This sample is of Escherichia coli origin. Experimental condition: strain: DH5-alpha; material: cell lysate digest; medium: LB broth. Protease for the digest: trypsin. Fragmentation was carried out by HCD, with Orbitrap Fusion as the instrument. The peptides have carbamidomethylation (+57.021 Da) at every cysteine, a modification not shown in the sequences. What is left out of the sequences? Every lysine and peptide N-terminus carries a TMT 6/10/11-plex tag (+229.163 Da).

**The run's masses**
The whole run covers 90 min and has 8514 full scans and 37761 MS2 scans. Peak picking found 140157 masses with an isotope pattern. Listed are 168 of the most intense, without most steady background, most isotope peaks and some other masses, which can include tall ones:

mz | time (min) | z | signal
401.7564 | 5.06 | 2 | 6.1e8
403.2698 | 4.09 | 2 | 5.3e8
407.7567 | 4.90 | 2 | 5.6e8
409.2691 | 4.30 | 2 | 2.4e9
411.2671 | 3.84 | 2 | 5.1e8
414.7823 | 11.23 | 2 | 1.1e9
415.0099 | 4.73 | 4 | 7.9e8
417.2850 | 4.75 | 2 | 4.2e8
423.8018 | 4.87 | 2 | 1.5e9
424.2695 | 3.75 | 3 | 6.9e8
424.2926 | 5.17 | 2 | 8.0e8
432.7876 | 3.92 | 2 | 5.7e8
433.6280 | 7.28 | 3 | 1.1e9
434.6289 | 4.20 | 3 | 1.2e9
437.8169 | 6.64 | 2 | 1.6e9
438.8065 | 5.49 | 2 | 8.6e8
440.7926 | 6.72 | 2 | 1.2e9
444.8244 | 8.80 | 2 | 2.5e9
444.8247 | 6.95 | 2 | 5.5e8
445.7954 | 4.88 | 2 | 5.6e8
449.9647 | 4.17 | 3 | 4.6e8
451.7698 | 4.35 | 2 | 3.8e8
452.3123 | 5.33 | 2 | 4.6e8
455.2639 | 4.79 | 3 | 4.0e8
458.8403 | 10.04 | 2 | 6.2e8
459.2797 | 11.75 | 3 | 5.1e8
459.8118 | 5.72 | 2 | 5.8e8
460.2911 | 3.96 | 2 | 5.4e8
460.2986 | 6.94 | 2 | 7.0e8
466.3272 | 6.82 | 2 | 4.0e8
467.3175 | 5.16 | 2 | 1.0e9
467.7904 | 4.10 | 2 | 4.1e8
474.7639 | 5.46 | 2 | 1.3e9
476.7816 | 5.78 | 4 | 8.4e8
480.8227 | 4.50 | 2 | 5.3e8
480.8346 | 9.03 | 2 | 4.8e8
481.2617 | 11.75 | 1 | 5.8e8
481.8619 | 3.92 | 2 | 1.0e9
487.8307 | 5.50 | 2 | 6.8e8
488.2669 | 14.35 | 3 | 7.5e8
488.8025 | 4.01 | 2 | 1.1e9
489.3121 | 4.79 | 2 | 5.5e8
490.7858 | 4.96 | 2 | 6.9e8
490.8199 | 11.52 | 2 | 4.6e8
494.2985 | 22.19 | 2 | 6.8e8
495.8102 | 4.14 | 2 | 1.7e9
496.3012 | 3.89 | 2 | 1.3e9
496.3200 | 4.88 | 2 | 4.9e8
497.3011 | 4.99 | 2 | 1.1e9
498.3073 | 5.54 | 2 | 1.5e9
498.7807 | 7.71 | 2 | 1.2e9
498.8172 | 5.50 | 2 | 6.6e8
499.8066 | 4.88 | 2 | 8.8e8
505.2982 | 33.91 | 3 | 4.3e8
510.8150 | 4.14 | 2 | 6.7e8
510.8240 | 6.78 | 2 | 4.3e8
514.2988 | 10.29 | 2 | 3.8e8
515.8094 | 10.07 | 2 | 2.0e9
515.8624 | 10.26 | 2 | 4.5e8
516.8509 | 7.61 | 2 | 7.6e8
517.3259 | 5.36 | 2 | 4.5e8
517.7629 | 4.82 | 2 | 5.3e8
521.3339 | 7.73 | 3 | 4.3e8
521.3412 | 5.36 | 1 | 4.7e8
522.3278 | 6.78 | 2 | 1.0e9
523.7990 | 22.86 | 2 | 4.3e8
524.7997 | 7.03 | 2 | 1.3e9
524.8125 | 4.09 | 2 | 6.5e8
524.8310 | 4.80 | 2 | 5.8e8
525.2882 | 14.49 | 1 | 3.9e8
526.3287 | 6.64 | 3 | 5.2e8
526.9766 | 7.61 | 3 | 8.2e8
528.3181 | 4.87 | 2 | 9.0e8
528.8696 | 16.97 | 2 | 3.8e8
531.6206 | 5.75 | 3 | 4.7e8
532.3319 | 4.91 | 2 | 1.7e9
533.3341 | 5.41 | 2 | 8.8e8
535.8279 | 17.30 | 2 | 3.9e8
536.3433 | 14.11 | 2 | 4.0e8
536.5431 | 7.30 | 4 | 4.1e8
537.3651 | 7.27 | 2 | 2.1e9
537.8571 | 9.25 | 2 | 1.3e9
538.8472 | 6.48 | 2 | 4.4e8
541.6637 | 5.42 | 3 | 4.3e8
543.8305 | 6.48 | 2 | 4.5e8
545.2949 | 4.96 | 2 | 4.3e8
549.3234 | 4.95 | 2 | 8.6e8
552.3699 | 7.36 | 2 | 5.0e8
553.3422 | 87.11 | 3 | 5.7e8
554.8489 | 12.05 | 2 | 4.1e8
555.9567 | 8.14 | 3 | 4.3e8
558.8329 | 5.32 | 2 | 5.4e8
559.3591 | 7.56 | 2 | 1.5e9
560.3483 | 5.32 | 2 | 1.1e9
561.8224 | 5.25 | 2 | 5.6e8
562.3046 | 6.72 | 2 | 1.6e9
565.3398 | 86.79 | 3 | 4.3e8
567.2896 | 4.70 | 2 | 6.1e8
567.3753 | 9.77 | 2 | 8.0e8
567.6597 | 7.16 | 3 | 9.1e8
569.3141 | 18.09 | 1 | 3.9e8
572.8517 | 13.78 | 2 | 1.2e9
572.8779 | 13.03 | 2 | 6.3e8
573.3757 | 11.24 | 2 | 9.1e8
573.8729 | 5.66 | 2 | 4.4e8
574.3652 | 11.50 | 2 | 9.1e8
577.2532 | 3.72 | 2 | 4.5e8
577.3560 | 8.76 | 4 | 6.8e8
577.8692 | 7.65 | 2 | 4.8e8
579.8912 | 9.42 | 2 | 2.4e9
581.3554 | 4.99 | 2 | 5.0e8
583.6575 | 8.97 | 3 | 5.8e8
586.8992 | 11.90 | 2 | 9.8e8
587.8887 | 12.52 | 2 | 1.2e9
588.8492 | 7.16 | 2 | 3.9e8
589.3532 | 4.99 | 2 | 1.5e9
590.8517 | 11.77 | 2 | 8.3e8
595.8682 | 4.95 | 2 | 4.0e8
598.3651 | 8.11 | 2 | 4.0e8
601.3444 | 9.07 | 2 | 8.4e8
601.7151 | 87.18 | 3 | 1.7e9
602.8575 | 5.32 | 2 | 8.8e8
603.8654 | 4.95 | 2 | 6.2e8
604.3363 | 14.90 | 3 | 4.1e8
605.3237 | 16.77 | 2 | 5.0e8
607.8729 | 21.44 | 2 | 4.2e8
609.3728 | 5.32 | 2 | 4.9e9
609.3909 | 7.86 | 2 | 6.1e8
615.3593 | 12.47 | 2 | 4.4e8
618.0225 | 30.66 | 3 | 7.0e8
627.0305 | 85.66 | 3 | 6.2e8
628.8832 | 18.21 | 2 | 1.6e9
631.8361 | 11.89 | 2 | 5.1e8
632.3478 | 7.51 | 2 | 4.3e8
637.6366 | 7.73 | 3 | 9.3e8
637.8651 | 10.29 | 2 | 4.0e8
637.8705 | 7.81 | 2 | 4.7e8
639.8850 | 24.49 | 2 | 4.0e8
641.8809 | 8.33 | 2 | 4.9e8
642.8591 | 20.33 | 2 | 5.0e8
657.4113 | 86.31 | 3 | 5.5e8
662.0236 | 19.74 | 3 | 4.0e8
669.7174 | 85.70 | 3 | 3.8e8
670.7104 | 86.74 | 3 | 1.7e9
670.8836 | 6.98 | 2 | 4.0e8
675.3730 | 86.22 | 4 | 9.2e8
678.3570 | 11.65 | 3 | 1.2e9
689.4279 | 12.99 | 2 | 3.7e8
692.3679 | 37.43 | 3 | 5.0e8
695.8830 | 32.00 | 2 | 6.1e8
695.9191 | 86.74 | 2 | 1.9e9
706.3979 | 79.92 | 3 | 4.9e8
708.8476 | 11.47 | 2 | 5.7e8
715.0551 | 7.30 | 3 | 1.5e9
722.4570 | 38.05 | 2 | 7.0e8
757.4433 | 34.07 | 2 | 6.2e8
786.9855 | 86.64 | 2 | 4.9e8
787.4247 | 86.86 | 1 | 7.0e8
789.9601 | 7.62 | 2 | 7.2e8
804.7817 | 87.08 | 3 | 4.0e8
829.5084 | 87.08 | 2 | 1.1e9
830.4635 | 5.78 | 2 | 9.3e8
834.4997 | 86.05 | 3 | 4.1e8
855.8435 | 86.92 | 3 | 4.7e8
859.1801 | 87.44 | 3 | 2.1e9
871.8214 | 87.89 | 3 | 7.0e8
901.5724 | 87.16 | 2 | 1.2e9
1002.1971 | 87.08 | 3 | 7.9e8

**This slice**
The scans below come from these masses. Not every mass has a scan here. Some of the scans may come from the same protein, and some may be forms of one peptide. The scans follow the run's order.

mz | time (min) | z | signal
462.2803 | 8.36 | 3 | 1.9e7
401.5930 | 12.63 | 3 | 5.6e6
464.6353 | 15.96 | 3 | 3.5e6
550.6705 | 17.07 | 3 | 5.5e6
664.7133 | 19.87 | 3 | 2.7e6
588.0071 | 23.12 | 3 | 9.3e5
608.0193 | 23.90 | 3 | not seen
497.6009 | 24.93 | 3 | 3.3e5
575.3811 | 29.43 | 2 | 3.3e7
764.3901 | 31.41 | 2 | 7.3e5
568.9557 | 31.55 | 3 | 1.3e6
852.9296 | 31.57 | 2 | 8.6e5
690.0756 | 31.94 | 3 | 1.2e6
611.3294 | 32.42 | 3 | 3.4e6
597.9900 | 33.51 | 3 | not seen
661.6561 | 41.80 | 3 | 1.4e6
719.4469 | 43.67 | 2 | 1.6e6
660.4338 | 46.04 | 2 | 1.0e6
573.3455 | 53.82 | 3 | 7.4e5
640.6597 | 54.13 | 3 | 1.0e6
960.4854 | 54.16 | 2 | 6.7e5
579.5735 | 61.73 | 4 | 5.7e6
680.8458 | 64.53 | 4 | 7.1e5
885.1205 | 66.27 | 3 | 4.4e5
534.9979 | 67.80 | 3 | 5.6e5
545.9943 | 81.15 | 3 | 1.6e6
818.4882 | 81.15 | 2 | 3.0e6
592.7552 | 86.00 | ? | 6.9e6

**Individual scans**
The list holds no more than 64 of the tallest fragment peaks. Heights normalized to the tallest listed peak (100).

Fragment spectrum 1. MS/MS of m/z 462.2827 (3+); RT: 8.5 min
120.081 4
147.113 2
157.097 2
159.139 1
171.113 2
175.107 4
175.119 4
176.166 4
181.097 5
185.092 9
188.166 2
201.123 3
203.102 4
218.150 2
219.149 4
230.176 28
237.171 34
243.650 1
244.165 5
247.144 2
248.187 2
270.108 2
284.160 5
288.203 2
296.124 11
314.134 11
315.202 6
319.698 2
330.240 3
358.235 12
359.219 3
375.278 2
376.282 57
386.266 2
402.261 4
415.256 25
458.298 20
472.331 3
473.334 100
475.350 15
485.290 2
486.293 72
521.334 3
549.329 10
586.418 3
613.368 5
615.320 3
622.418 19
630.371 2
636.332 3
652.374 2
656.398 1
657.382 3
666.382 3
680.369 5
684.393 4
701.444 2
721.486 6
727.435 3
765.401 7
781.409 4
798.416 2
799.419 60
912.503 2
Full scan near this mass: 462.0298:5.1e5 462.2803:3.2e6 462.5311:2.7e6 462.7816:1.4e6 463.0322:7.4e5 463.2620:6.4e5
Possible peptides:
1. QGAPTDLPK	99%
Explained peaks: 237.171 -> y2^2; 330.240 -> a1; 358.235 -> b1; 376.282 -> y1; 415.256 -> b2; 458.298 -> a3; 473.334 -> y2; 486.293 -> b3; 586.418 -> y3; 656.398 -> a5; 666.382 -> b5-H2O; 684.393 -> b5; 701.444 -> y4; 781.409 -> b6-H2O; 799.419 -> b6; 912.503 -> b7

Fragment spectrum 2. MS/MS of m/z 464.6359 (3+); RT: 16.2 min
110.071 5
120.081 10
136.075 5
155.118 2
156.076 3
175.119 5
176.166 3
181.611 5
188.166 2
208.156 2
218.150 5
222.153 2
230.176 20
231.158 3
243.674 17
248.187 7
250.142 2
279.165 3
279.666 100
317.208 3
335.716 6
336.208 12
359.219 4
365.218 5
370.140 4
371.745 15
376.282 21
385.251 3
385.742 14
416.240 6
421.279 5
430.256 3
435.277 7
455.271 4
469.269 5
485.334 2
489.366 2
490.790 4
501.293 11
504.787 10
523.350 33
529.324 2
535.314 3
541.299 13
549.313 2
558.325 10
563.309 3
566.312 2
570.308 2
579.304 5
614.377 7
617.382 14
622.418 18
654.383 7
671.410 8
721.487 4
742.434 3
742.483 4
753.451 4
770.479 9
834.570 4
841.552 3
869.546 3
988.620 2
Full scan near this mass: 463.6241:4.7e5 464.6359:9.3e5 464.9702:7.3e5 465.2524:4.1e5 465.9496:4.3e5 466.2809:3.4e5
Possible peptides:
1. RGDIVVFK	99%
Explained peaks: 120.081 -> imm(F); 222.153 -> b2^2; 279.666 -> b3^2; 336.208 -> b4^2; 376.282 -> y1; 385.742 -> b5^2; 435.277 -> b6^2; 523.350 -> y2; 541.299 -> b3-NH3; 558.325 -> b3; 622.418 -> y3; 654.383 -> b4-NH3; 671.410 -> b4; 721.487 -> y4; 742.483 -> a5; 753.451 -> b5-NH3; 770.479 -> b5; 834.570 -> y5; 841.552 -> a6; 869.546 -> b6; 988.620 -> y7-H2O

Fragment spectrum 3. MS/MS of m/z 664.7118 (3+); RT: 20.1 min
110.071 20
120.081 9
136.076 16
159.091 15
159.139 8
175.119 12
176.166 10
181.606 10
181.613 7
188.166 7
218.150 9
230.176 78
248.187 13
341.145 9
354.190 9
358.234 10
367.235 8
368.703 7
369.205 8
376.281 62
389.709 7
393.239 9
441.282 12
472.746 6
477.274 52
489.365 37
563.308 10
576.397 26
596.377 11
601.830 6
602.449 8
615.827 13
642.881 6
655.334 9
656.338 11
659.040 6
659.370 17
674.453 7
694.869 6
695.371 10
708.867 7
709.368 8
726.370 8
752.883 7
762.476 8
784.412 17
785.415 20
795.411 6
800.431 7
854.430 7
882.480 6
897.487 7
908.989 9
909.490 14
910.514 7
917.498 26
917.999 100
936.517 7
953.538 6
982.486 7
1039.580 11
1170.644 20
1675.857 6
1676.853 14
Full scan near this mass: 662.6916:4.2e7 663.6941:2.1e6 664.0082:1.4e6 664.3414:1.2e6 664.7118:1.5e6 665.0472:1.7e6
Possible peptides:
1. QVRPGADYNWSLK	99%
Explained peaks: 136.076 -> imm(Y); 159.091 -> imm(W); 341.145 -> internal PGAD; 358.234 -> b1; 376.281 -> y1; 477.274 -> b7^2; 489.365 -> y2; 576.397 -> y3; 596.377 -> b3-NH3; 615.827 -> b9^2; 659.040 -> p-NH3^3; 708.867 -> b10^2; 709.368 -> b10^2 13C; 762.476 -> y4; 936.517 -> b7-NH3; 953.538 -> b7; 1039.580 -> y6

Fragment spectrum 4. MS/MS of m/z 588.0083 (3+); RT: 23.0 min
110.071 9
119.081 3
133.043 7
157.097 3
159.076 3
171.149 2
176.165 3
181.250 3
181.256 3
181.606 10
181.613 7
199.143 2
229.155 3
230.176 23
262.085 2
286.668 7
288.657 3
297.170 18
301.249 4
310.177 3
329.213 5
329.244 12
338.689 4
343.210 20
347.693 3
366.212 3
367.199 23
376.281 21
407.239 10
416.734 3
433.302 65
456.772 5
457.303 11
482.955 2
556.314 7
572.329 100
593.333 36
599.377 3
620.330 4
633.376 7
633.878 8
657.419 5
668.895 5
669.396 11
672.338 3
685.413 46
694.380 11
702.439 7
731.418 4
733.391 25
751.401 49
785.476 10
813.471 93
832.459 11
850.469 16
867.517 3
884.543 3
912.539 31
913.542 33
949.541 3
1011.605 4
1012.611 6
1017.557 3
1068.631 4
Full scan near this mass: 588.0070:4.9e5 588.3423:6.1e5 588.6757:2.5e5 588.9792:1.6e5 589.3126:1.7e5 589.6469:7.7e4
Possible peptides:
1. VQDLQVVGTCGK	99%
Explained peaks: 133.043 -> imm(C(cam)); 157.097 -> internal VG; 159.076 -> internal GT; 171.149 -> internal VV-CO; 199.143 -> internal VV; 262.085 -> internal TC; 288.657 -> y3-NH3^2; 297.170 -> y3^2; 301.249 -> a1; 329.244 -> b1; 338.689 -> y4-H2O^2; 347.693 -> y4^2; 367.199 -> y5-H2O^2; 376.281 -> y1; 416.734 -> y6-H2O^2; 433.302 -> y2; 457.303 -> b2; 572.329 -> b3; 593.333 -> y3; 657.419 -> a4; 685.413 -> b4; 694.380 -> y4; 733.391 -> y5-H2O; 751.401 -> y5; 785.476 -> a5; 813.471 -> b5; 832.459 -> y6-H2O; 850.469 -> y6; 884.543 -> a6; 912.539 -> b6; 913.542 -> b6 13C; 949.541 -> y7; 1011.605 -> b7; 1068.631 -> b8

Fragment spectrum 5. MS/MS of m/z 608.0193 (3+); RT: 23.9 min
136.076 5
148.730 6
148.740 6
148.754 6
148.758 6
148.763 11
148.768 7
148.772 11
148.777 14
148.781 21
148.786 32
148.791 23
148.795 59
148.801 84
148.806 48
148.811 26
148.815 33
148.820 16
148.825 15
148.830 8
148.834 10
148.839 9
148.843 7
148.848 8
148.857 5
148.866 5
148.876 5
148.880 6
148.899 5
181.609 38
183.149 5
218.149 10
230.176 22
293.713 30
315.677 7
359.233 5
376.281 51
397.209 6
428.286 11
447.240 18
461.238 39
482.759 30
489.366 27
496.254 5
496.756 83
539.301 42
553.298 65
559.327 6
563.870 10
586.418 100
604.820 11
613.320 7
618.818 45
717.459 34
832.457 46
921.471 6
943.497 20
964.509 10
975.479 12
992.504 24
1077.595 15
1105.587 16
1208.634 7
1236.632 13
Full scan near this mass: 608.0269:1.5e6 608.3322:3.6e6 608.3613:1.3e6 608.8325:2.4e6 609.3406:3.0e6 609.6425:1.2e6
Possible peptides:
1. DREYQAIMPLK	99%
Explained peaks: 136.076 -> imm(Y); 293.713 -> y3^2; 315.677 -> b3^2; 359.233 -> y4^2; 376.281 -> y1; 397.209 -> b4^2; 461.238 -> b5^2; 489.366 -> y2; 496.756 -> b6^2; 553.298 -> b7^2; 586.418 -> y3; 613.320 -> b3-NH3; 618.818 -> b8^2; 717.459 -> y4; 921.471 -> b5; 964.509 -> a6; 975.479 -> b6-NH3; 992.504 -> b6; 1077.595 -> a7; 1105.587 -> b7; 1208.634 -> a8; 1236.632 -> b8

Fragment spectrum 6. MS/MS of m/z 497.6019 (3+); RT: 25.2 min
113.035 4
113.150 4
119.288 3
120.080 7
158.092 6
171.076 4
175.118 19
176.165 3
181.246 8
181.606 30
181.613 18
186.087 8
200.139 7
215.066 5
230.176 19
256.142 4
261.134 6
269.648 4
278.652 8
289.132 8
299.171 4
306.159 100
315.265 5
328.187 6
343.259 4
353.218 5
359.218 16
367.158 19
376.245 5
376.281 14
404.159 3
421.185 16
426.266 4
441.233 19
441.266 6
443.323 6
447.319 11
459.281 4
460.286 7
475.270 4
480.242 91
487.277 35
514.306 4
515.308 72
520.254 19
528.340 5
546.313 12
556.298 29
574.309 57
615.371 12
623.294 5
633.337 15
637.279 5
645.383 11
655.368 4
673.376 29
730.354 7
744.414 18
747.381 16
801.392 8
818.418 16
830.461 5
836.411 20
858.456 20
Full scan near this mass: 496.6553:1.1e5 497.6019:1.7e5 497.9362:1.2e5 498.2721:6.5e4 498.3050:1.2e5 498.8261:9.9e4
Possible peptides:
1. EQSVANLVDMR	99%
Explained peaks: 158.092 -> y1-NH3; 175.118 -> y1; 186.087 -> internal AN; 289.132 -> y2-NH3; 299.171 -> internal ANL; 306.159 -> y2; 328.187 -> internal LVD; 404.159 -> y3-NH3; 421.185 -> y3; 459.281 -> a2; 487.277 -> b2; 520.254 -> y4; 546.313 -> a3; 556.298 -> b3-H2O; 574.309 -> b3; 633.337 -> y5; 655.368 -> b4-H2O; 673.376 -> b4; 730.354 -> y6-NH3; 744.414 -> b5; 747.381 -> y6; 801.392 -> y7-NH3; 818.418 -> y7; 830.461 -> a6; 858.456 -> b6

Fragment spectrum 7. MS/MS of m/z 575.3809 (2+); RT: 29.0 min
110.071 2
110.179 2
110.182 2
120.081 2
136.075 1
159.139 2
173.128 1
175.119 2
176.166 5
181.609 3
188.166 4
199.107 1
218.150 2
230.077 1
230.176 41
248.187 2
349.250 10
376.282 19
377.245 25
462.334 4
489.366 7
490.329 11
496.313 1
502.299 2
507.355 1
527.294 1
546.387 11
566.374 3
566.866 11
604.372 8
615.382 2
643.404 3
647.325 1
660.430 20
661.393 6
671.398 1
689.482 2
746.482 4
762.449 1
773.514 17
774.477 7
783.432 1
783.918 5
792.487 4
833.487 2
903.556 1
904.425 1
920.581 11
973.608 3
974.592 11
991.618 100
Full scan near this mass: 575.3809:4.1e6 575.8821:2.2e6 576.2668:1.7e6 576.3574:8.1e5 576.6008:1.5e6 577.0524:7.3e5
Possible peptides:
1. FIGGGLK	95%
Explained peaks: 120.081 -> imm(F); 349.250 -> a1; 376.282 -> y1; 377.245 -> b1; 462.334 -> a2; 489.366 -> y2; 490.329 -> b2; 546.387 -> y3; 566.374 -> p-H2O^2; 566.866 -> p-NH3^2; 604.372 -> b4; 643.404 -> y5-NH3; 660.430 -> y5; 661.393 -> b5; 746.482 -> a6; 773.514 -> y6; 774.477 -> b6

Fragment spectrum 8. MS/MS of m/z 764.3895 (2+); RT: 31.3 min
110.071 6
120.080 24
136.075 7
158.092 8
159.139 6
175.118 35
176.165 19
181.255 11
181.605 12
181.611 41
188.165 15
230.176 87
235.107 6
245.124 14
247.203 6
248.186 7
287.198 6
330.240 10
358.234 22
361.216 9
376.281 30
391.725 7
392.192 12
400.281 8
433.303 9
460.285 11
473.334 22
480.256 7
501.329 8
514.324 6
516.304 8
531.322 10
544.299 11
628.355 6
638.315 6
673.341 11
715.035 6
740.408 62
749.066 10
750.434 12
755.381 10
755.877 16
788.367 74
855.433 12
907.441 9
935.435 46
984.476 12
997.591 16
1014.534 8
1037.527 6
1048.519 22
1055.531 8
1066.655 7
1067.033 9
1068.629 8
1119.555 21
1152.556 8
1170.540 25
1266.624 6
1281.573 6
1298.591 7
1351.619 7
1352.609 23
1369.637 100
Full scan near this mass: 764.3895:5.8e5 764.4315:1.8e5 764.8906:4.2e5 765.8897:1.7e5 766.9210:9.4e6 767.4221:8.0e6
Possible peptides:
1. QGEEDFLAFSR	99%
Explained peaks: 120.080 -> imm(F); 158.092 -> y1-NH3; 175.118 -> y1; 235.107 -> internal FS; 245.124 -> y2-NH3; 330.240 -> a1; 358.234 -> b1; 392.192 -> y3-NH3; 480.256 -> y4; 516.304 -> a3; 544.299 -> b3; 673.341 -> b4; 740.408 -> y6; 755.381 -> p-H2O^2; 755.877 -> p-NH3^2; 788.367 -> b5; 855.433 -> y7; 907.441 -> a6; 935.435 -> b6; 984.476 -> y8; 1048.519 -> b7; 1119.555 -> b8; 1170.540 -> y10; 1266.624 -> b9

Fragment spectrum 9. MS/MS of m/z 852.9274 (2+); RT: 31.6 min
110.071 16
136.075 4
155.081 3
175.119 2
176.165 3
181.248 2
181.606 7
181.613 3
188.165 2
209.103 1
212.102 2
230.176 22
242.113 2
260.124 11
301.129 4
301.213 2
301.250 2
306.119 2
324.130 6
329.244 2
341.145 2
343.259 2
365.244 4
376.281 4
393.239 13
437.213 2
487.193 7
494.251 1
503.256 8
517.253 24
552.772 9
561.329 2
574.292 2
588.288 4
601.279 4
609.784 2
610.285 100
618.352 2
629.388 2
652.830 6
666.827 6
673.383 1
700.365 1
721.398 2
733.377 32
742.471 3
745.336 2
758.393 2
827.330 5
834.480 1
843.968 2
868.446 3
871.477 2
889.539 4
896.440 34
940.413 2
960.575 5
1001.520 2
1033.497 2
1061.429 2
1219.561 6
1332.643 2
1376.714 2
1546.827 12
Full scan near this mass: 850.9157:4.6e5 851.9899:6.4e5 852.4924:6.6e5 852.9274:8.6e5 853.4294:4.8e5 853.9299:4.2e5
Possible peptides:
1. YPAGDYHADLLPGS	99%
Explained peaks: 110.071 -> imm(H); 136.075 -> imm(Y); 155.081 -> internal PG; 209.103 -> internal HA; 242.113 -> y3-H2O; 260.124 -> y3; 301.129 -> internal YH; 324.130 -> internal HAD; 341.145 -> internal PAGD; 365.244 -> a1; 393.239 -> b1; 437.213 -> internal HADL; 487.193 -> internal DYHA; 517.253 -> b7^2; 552.772 -> b8^2; 561.329 -> b3; 601.279 -> b9-H2O^2; 610.285 -> b9^2; 618.352 -> b4; 666.827 -> b10^2; 733.377 -> b5; 868.446 -> a6; 896.440 -> b6; 1033.497 -> b7; 1219.561 -> b9; 1332.643 -> b10

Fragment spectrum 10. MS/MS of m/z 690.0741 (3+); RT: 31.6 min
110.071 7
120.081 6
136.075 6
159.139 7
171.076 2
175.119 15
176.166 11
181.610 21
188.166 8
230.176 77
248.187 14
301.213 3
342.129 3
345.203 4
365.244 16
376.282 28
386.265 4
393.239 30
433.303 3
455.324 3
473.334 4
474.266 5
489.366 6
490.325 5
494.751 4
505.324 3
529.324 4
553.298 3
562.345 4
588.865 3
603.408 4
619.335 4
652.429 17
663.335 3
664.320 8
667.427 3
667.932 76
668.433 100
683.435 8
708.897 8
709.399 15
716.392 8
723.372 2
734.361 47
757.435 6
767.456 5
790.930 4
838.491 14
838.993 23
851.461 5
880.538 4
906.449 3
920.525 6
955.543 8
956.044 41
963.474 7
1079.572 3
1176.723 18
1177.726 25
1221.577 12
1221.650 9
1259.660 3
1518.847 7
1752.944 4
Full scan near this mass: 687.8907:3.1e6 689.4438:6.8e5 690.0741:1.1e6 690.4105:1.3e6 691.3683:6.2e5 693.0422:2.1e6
Possible peptides:
1. YPEDPKLDYIK	99%
Explained peaks: 136.075 -> imm(Y); 365.244 -> a1; 376.282 -> y1; 393.239 -> b1; 489.366 -> y2; 619.335 -> b3; 652.429 -> y3; 667.932 -> y7^2; 668.433 -> y7^2 13C; 683.435 -> internal DPKL; 708.897 -> b8^2; 734.361 -> b4; 767.456 -> y4; 838.491 -> y10^2; 838.993 -> y10^2 13C; 880.538 -> y5

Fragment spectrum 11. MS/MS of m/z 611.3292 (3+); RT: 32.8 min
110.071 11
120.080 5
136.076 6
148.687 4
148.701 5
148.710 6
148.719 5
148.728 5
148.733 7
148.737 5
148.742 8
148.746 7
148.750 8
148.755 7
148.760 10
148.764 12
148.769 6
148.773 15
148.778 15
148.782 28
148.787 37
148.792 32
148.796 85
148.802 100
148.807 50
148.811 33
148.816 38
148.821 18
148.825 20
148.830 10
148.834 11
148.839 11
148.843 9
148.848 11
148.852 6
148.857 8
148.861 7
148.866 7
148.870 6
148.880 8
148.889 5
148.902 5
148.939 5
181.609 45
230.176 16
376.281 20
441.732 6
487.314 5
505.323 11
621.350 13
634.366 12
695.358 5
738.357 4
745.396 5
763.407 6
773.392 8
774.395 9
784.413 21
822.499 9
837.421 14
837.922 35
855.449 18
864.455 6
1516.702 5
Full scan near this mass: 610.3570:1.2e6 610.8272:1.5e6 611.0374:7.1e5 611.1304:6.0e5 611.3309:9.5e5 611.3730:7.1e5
Possible peptides:
1. EVYYALTEEEK	90%
Explained peaks: 136.076 -> imm(Y); 376.281 -> y1; 487.314 -> y2-H2O; 505.323 -> y2; 621.350 -> b3; 634.366 -> y3; 745.396 -> y4-H2O; 763.407 -> y4; 784.413 -> b4; 855.449 -> b5; 864.455 -> y5

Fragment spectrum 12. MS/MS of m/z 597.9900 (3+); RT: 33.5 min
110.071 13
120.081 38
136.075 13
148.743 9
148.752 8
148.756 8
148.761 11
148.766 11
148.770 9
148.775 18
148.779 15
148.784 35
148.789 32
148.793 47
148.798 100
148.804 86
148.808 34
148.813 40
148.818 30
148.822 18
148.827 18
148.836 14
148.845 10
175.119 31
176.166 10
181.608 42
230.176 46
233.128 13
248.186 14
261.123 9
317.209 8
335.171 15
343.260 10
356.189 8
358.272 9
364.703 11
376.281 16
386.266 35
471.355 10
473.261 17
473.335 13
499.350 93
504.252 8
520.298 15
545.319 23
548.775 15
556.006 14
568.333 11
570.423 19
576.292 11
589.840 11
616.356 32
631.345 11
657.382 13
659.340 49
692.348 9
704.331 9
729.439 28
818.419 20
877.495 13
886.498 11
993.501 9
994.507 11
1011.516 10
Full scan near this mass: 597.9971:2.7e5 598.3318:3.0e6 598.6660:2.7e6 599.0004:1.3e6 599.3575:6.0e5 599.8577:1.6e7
Possible peptides:
1. SIDALPYVEAGSNAR	90%
Explained peaks: 136.075 -> imm(Y); 175.119 -> y1; 504.252 -> y5; 545.319 -> b3; 616.356 -> b4; 704.331 -> y7; 729.439 -> b5

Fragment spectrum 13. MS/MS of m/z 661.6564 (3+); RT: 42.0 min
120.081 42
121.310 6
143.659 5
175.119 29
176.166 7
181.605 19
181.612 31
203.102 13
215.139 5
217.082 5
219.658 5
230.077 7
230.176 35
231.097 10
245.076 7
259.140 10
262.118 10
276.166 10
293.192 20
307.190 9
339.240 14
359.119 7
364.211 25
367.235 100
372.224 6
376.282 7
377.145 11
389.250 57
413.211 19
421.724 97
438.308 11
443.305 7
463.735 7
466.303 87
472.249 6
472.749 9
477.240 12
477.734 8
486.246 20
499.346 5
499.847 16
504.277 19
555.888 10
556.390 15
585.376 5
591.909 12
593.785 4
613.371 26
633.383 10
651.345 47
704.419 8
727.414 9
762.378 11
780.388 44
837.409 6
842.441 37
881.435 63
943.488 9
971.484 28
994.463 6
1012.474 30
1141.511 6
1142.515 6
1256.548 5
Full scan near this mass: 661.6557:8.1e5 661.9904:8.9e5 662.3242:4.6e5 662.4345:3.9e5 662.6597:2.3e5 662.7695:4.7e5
Possible peptides:
1. HVFNDEMTEFDLTR	99%
Explained peaks: 120.081 -> imm(F); 175.119 -> y1; 203.102 -> internal TE-CO; 215.139 -> internal LT; 217.082 -> internal DE-CO; 230.077 -> internal ND; 231.097 -> internal TE; 245.076 -> internal DE; 259.140 -> y2-NH3; 262.118 -> internal FN; 276.166 -> y2; 307.190 -> b3^2; 339.240 -> a1; 359.119 -> internal NDE; 364.211 -> b4^2; 367.235 -> b1; 372.224 -> y3-NH3; 377.145 -> internal FND; 389.250 -> y3; 413.211 -> b5-NH3^2; 421.724 -> b5^2; 438.308 -> a2; 466.303 -> b2; 477.240 -> b6-H2O^2; 477.734 -> b6-NH3^2; 486.246 -> b6^2; 504.277 -> y4; 585.376 -> a3; 593.785 -> b8-NH3^2; 613.371 -> b3; 651.345 -> y5; 727.414 -> b4; 762.378 -> y6-H2O; 780.388 -> y6; 842.441 -> b5; 881.435 -> y7; 943.488 -> a6; 971.484 -> b6; 994.463 -> y8-H2O; 1012.474 -> y8; 1141.511 -> y9; 1142.515 -> y9 13C; 1256.548 -> y10

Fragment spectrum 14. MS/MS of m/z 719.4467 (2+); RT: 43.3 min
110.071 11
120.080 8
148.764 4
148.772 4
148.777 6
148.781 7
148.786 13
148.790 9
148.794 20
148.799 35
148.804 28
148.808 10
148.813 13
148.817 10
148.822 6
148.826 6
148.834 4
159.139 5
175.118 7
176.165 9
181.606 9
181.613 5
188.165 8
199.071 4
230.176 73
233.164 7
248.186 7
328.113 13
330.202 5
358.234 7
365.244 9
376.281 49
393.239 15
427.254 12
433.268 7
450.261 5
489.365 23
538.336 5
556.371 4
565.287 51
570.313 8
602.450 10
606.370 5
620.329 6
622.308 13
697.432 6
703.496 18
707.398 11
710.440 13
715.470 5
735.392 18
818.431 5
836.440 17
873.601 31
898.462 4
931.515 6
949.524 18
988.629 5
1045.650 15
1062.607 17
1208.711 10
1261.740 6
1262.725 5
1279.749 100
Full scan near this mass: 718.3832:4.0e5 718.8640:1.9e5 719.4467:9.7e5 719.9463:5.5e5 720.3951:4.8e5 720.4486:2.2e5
Possible peptides:
1. YGDGITLIK	99%
Explained peaks: 365.244 -> a1; 376.281 -> y1; 393.239 -> b1; 450.261 -> b2; 489.365 -> y2; 565.287 -> b3; 602.450 -> y3; 622.308 -> b4; 703.496 -> y4; 707.398 -> a5; 710.440 -> p-H2O^2; 735.392 -> b5; 818.431 -> b6-H2O; 836.440 -> b6; 873.601 -> y6; 931.515 -> b7-H2O; 949.524 -> b7; 988.629 -> y7; 1045.650 -> y8; 1062.607 -> b8

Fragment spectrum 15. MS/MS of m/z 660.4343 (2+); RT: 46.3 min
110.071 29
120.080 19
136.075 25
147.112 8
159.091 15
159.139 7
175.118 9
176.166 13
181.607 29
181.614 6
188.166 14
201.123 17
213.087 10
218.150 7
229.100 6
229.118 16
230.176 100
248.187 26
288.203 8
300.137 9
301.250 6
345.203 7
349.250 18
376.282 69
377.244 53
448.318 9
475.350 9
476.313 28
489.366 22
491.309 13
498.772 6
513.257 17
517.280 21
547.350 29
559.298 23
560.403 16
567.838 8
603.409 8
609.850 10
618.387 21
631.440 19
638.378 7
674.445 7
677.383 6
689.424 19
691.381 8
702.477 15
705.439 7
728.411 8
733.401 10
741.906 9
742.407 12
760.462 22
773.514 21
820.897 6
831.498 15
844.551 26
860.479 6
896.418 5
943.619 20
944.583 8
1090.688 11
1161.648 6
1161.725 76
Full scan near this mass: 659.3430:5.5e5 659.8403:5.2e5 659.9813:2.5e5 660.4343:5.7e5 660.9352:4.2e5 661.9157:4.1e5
Possible peptides:
1. FVAAAAALK	99%
Explained peaks: 120.080 -> imm(F); 349.250 -> a1; 376.282 -> y1; 377.244 -> b1; 448.318 -> a2; 476.313 -> b2; 489.366 -> y2; 547.350 -> b3; 560.403 -> y3; 618.387 -> b4; 631.440 -> y4; 689.424 -> b5; 702.477 -> y5; 760.462 -> b6; 773.514 -> y6; 831.498 -> b7; 844.551 -> y7; 943.619 -> y8; 944.583 -> b8

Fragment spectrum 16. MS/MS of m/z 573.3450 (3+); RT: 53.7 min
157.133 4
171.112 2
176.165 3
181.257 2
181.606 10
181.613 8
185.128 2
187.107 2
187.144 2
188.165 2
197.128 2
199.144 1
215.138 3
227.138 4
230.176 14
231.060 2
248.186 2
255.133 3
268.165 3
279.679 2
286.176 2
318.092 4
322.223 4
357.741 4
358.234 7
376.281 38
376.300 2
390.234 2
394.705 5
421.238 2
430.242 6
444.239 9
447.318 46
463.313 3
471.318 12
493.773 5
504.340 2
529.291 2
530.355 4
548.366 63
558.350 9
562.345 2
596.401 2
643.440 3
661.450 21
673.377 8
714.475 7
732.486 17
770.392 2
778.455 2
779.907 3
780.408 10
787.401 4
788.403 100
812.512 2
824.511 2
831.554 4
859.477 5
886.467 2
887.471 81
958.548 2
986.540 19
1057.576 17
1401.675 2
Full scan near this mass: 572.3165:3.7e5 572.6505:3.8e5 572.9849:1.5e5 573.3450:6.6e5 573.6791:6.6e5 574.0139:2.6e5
Possible peptides:
1. QISDDVVALTAK	99%
Explained peaks: 157.133 -> internal AL-CO; 171.112 -> internal VA; 185.128 -> internal AL; 187.144 -> internal LT-CO; 197.128 -> internal LT-H2O; 199.144 -> internal VV; 215.138 -> internal LT; 268.165 -> internal ALT-H2O; 286.176 -> internal ALT; 322.223 -> y4-H2O^2; 357.741 -> y5-H2O^2; 358.234 -> b1; 376.281 -> y1; 447.318 -> y2; 471.318 -> b2; 530.355 -> a3; 548.366 -> y3; 558.350 -> b3; 643.440 -> y4-H2O; 661.450 -> y4; 673.377 -> b4; 714.475 -> y5-H2O; 732.486 -> y5; 770.392 -> b5-H2O; 788.403 -> b5; 831.554 -> y6; 859.477 -> a6; 887.471 -> b6; 958.548 -> a7; 986.540 -> b7; 1057.576 -> b8

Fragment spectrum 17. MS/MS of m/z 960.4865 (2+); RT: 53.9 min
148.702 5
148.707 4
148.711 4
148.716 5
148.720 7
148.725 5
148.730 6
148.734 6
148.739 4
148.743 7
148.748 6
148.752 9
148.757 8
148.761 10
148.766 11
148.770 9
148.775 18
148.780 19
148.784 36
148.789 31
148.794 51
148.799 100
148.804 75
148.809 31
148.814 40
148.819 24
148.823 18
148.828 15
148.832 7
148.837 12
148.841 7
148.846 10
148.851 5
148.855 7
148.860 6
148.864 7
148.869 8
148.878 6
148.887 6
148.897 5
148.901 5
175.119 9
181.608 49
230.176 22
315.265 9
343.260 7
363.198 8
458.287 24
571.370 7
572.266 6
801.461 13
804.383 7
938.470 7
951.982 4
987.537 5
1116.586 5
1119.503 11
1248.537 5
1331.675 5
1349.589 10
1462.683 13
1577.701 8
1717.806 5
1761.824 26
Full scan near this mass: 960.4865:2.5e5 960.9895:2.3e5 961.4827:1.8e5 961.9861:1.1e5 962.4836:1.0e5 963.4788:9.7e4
Possible peptides:
1. IDLTEWETNPESTR	99%
Explained peaks: 175.119 -> y1; 315.265 -> a1; 343.260 -> b1; 363.198 -> y3; 458.287 -> b2; 571.370 -> b3; 572.266 -> y5-NH3; 801.461 -> b5; 804.383 -> y7; 951.982 -> p-NH3^2; 987.537 -> b6; 1116.586 -> b7; 1119.503 -> y9; 1248.537 -> y10; 1331.675 -> b9; 1349.589 -> y11; 1462.683 -> y12; 1577.701 -> y13

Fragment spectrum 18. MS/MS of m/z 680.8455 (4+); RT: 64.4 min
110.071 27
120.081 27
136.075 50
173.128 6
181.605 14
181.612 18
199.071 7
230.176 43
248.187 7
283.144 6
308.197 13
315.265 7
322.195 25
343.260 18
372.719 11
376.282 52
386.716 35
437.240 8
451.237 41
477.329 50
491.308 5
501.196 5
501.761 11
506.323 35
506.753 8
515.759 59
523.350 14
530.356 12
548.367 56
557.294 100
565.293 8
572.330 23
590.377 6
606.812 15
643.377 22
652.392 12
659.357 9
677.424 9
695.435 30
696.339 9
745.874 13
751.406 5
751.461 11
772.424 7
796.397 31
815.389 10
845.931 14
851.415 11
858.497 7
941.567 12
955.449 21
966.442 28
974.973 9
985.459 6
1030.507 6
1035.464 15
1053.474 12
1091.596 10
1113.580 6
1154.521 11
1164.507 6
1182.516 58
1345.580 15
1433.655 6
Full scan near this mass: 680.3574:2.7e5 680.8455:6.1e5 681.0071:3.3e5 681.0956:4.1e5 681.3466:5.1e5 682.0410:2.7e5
Possible peptides: no confident match

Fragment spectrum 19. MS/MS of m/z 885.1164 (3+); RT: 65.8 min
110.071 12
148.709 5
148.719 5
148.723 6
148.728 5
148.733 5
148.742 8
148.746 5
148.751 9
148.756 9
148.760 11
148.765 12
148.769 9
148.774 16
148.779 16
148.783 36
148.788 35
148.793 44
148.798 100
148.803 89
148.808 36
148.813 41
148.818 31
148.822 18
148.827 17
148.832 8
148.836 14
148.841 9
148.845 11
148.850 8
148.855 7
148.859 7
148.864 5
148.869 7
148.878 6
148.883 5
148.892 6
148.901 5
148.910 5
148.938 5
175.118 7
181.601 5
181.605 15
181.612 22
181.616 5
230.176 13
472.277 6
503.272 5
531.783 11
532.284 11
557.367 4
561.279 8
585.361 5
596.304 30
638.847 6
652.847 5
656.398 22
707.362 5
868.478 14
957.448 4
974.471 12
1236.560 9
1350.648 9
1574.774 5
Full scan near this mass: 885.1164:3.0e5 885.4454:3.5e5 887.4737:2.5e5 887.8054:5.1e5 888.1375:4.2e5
Possible peptides:
1. GGQIAPDHGEILFDGENIPAMSR	99%
Explained peaks: 110.071 -> imm(H); 175.118 -> y1; 472.277 -> b3; 503.272 -> b8^2; 531.783 -> b9^2; 532.284 -> b9^2 13C; 557.367 -> a4; 561.279 -> y5; 585.361 -> b4; 596.304 -> b10^2; 652.847 -> b11^2; 656.398 -> b5; 868.478 -> b7; 957.448 -> y9-NH3; 974.471 -> y9; 1236.560 -> y11; 1574.774 -> y14-NH3

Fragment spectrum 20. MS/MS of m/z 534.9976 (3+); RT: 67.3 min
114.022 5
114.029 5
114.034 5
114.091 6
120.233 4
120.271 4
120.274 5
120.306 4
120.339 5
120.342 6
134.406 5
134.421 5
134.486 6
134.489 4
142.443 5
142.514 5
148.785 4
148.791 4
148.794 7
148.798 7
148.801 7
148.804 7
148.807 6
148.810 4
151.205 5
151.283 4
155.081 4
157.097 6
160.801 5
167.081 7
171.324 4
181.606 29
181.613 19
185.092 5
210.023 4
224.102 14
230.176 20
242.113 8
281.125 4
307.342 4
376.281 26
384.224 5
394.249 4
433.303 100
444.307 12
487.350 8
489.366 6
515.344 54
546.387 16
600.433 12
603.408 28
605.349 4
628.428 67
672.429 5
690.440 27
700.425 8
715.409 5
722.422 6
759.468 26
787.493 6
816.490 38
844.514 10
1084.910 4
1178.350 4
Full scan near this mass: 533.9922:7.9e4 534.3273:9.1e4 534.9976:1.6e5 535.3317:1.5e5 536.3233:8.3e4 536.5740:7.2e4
Possible peptides:
1. ITAIMGPSGIGK	99%
Explained peaks: 155.081 -> internal GP; 157.097 -> internal PS-CO; 167.081 -> internal PS-H2O; 185.092 -> internal PS; 376.281 -> y1; 394.249 -> y6^2; 433.303 -> y2; 444.307 -> b2; 487.350 -> a3; 515.344 -> b3; 546.387 -> y3; 600.433 -> a4; 603.408 -> y4; 628.428 -> b4; 672.429 -> y5-H2O; 690.440 -> y5; 759.468 -> b5; 787.493 -> y6; 816.490 -> b6; 844.514 -> y7

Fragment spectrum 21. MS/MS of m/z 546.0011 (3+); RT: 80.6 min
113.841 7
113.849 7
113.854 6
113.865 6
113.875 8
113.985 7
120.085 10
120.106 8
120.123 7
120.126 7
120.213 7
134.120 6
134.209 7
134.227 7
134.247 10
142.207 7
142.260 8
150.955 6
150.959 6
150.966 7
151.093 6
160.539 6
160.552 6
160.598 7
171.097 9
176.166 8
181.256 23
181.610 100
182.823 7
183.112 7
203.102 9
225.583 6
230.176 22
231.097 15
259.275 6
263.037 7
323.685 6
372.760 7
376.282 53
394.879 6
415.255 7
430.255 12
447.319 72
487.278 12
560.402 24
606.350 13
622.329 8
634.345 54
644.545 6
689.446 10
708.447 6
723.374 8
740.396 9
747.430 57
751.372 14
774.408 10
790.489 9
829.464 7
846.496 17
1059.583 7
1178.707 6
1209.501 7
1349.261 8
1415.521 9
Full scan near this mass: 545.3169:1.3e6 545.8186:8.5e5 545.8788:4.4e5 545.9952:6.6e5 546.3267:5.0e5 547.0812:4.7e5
Possible peptides:
1. AEGFLVTEIAK	99%
Explained peaks: 376.282 -> y1; 430.255 -> b2; 447.319 -> y2; 487.278 -> b3; 560.402 -> y3; 606.350 -> a4; 634.345 -> b4; 689.446 -> y4; 747.430 -> b5; 790.489 -> y5; 846.496 -> b6

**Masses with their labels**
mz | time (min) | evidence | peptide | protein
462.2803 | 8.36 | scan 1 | QGAPTDLPK | rcsB
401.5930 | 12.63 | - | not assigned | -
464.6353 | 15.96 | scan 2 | RGDIVVFK | lepB
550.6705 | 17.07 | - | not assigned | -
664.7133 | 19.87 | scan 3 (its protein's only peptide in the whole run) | QVRPGADYNWSLK | lipA (rests on one peptide)
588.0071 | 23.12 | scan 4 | VQDLQVVGTCGK | parE
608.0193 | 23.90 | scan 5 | DREYQAIMPLK | parE
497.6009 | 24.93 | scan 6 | EQSVANLVDMR | mlaF
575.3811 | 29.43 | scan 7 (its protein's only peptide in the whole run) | FIGGGLK | msrP (rests on one peptide)
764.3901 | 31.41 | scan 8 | QGEEDFLAFSR | yejK
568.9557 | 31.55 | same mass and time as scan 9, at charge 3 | YPAGDYHADLLPGS | mlaF
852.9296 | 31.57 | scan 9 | YPAGDYHADLLPGS | mlaF
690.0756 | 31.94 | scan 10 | YPEDPKLDYIK | lepB
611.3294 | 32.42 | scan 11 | EVYYALTEEEK | parE
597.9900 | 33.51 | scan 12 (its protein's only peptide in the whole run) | SIDALPYVEAGSNAR | ycjY (rests on one peptide)
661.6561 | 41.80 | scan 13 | HVFNDEMTEFDLTR | ydiJ
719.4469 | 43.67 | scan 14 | YGDGITLIK | rcsB
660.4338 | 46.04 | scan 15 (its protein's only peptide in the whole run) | FVAAAAALK | sad (rests on one peptide)
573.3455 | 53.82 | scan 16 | QISDDVVALTAK | ydiJ
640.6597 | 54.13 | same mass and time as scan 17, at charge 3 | IDLTEWETNPESTR | yejK
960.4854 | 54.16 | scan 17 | IDLTEWETNPESTR | yejK
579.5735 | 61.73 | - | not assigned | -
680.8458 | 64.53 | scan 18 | not assigned | -
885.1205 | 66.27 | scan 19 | GGQIAPDHGEILFDGENIPAMSR | mlaF
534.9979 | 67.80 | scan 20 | ITAIMGPSGIGK | mlaF
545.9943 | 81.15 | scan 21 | AEGFLVTEIAK | rcsB
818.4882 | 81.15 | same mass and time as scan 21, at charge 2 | AEGFLVTEIAK | rcsB
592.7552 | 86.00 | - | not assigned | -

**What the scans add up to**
- Scans 1, 14 and 21: 3 peptides of Transcriptional regulatory protein RcsB (rcsB, P69409). These scans cover residues 64-72, 110-118 and 163-173 of its 216 residues.
- Scans 2 and 10: 2 peptides of Signal peptidase I (lepB, P00803). These scans cover residues 128-146 of its 324 residues.
- Scans 4, 5 and 11: 3 peptides of DNA topoisomerase 4 subunit B (parE, P20083). These scans cover residues 147-158, 431-441 and 534-544 of its 630 residues.
- Scans 6, 9, 19 and 20: 4 peptides of Intermembrane phospholipid transport system ATP-binding protein MlaF (mlaF, P63388). These scans cover residues 2-12, 36-47, 55-77 and 256-269 of its 269 residues.
- Scans 8 and 17: 2 peptides of Nucleoid-associated protein YejK (yejK, Q8XE68). These scans cover residues 72-82 and 152-165 of its 335 residues.
- Scans 13 and 16: 2 peptides of D-2-hydroxyglutarate dehydrogenase (ydiJ, P77748). These scans cover residues 246-259 and 480-491 of its 1018 residues.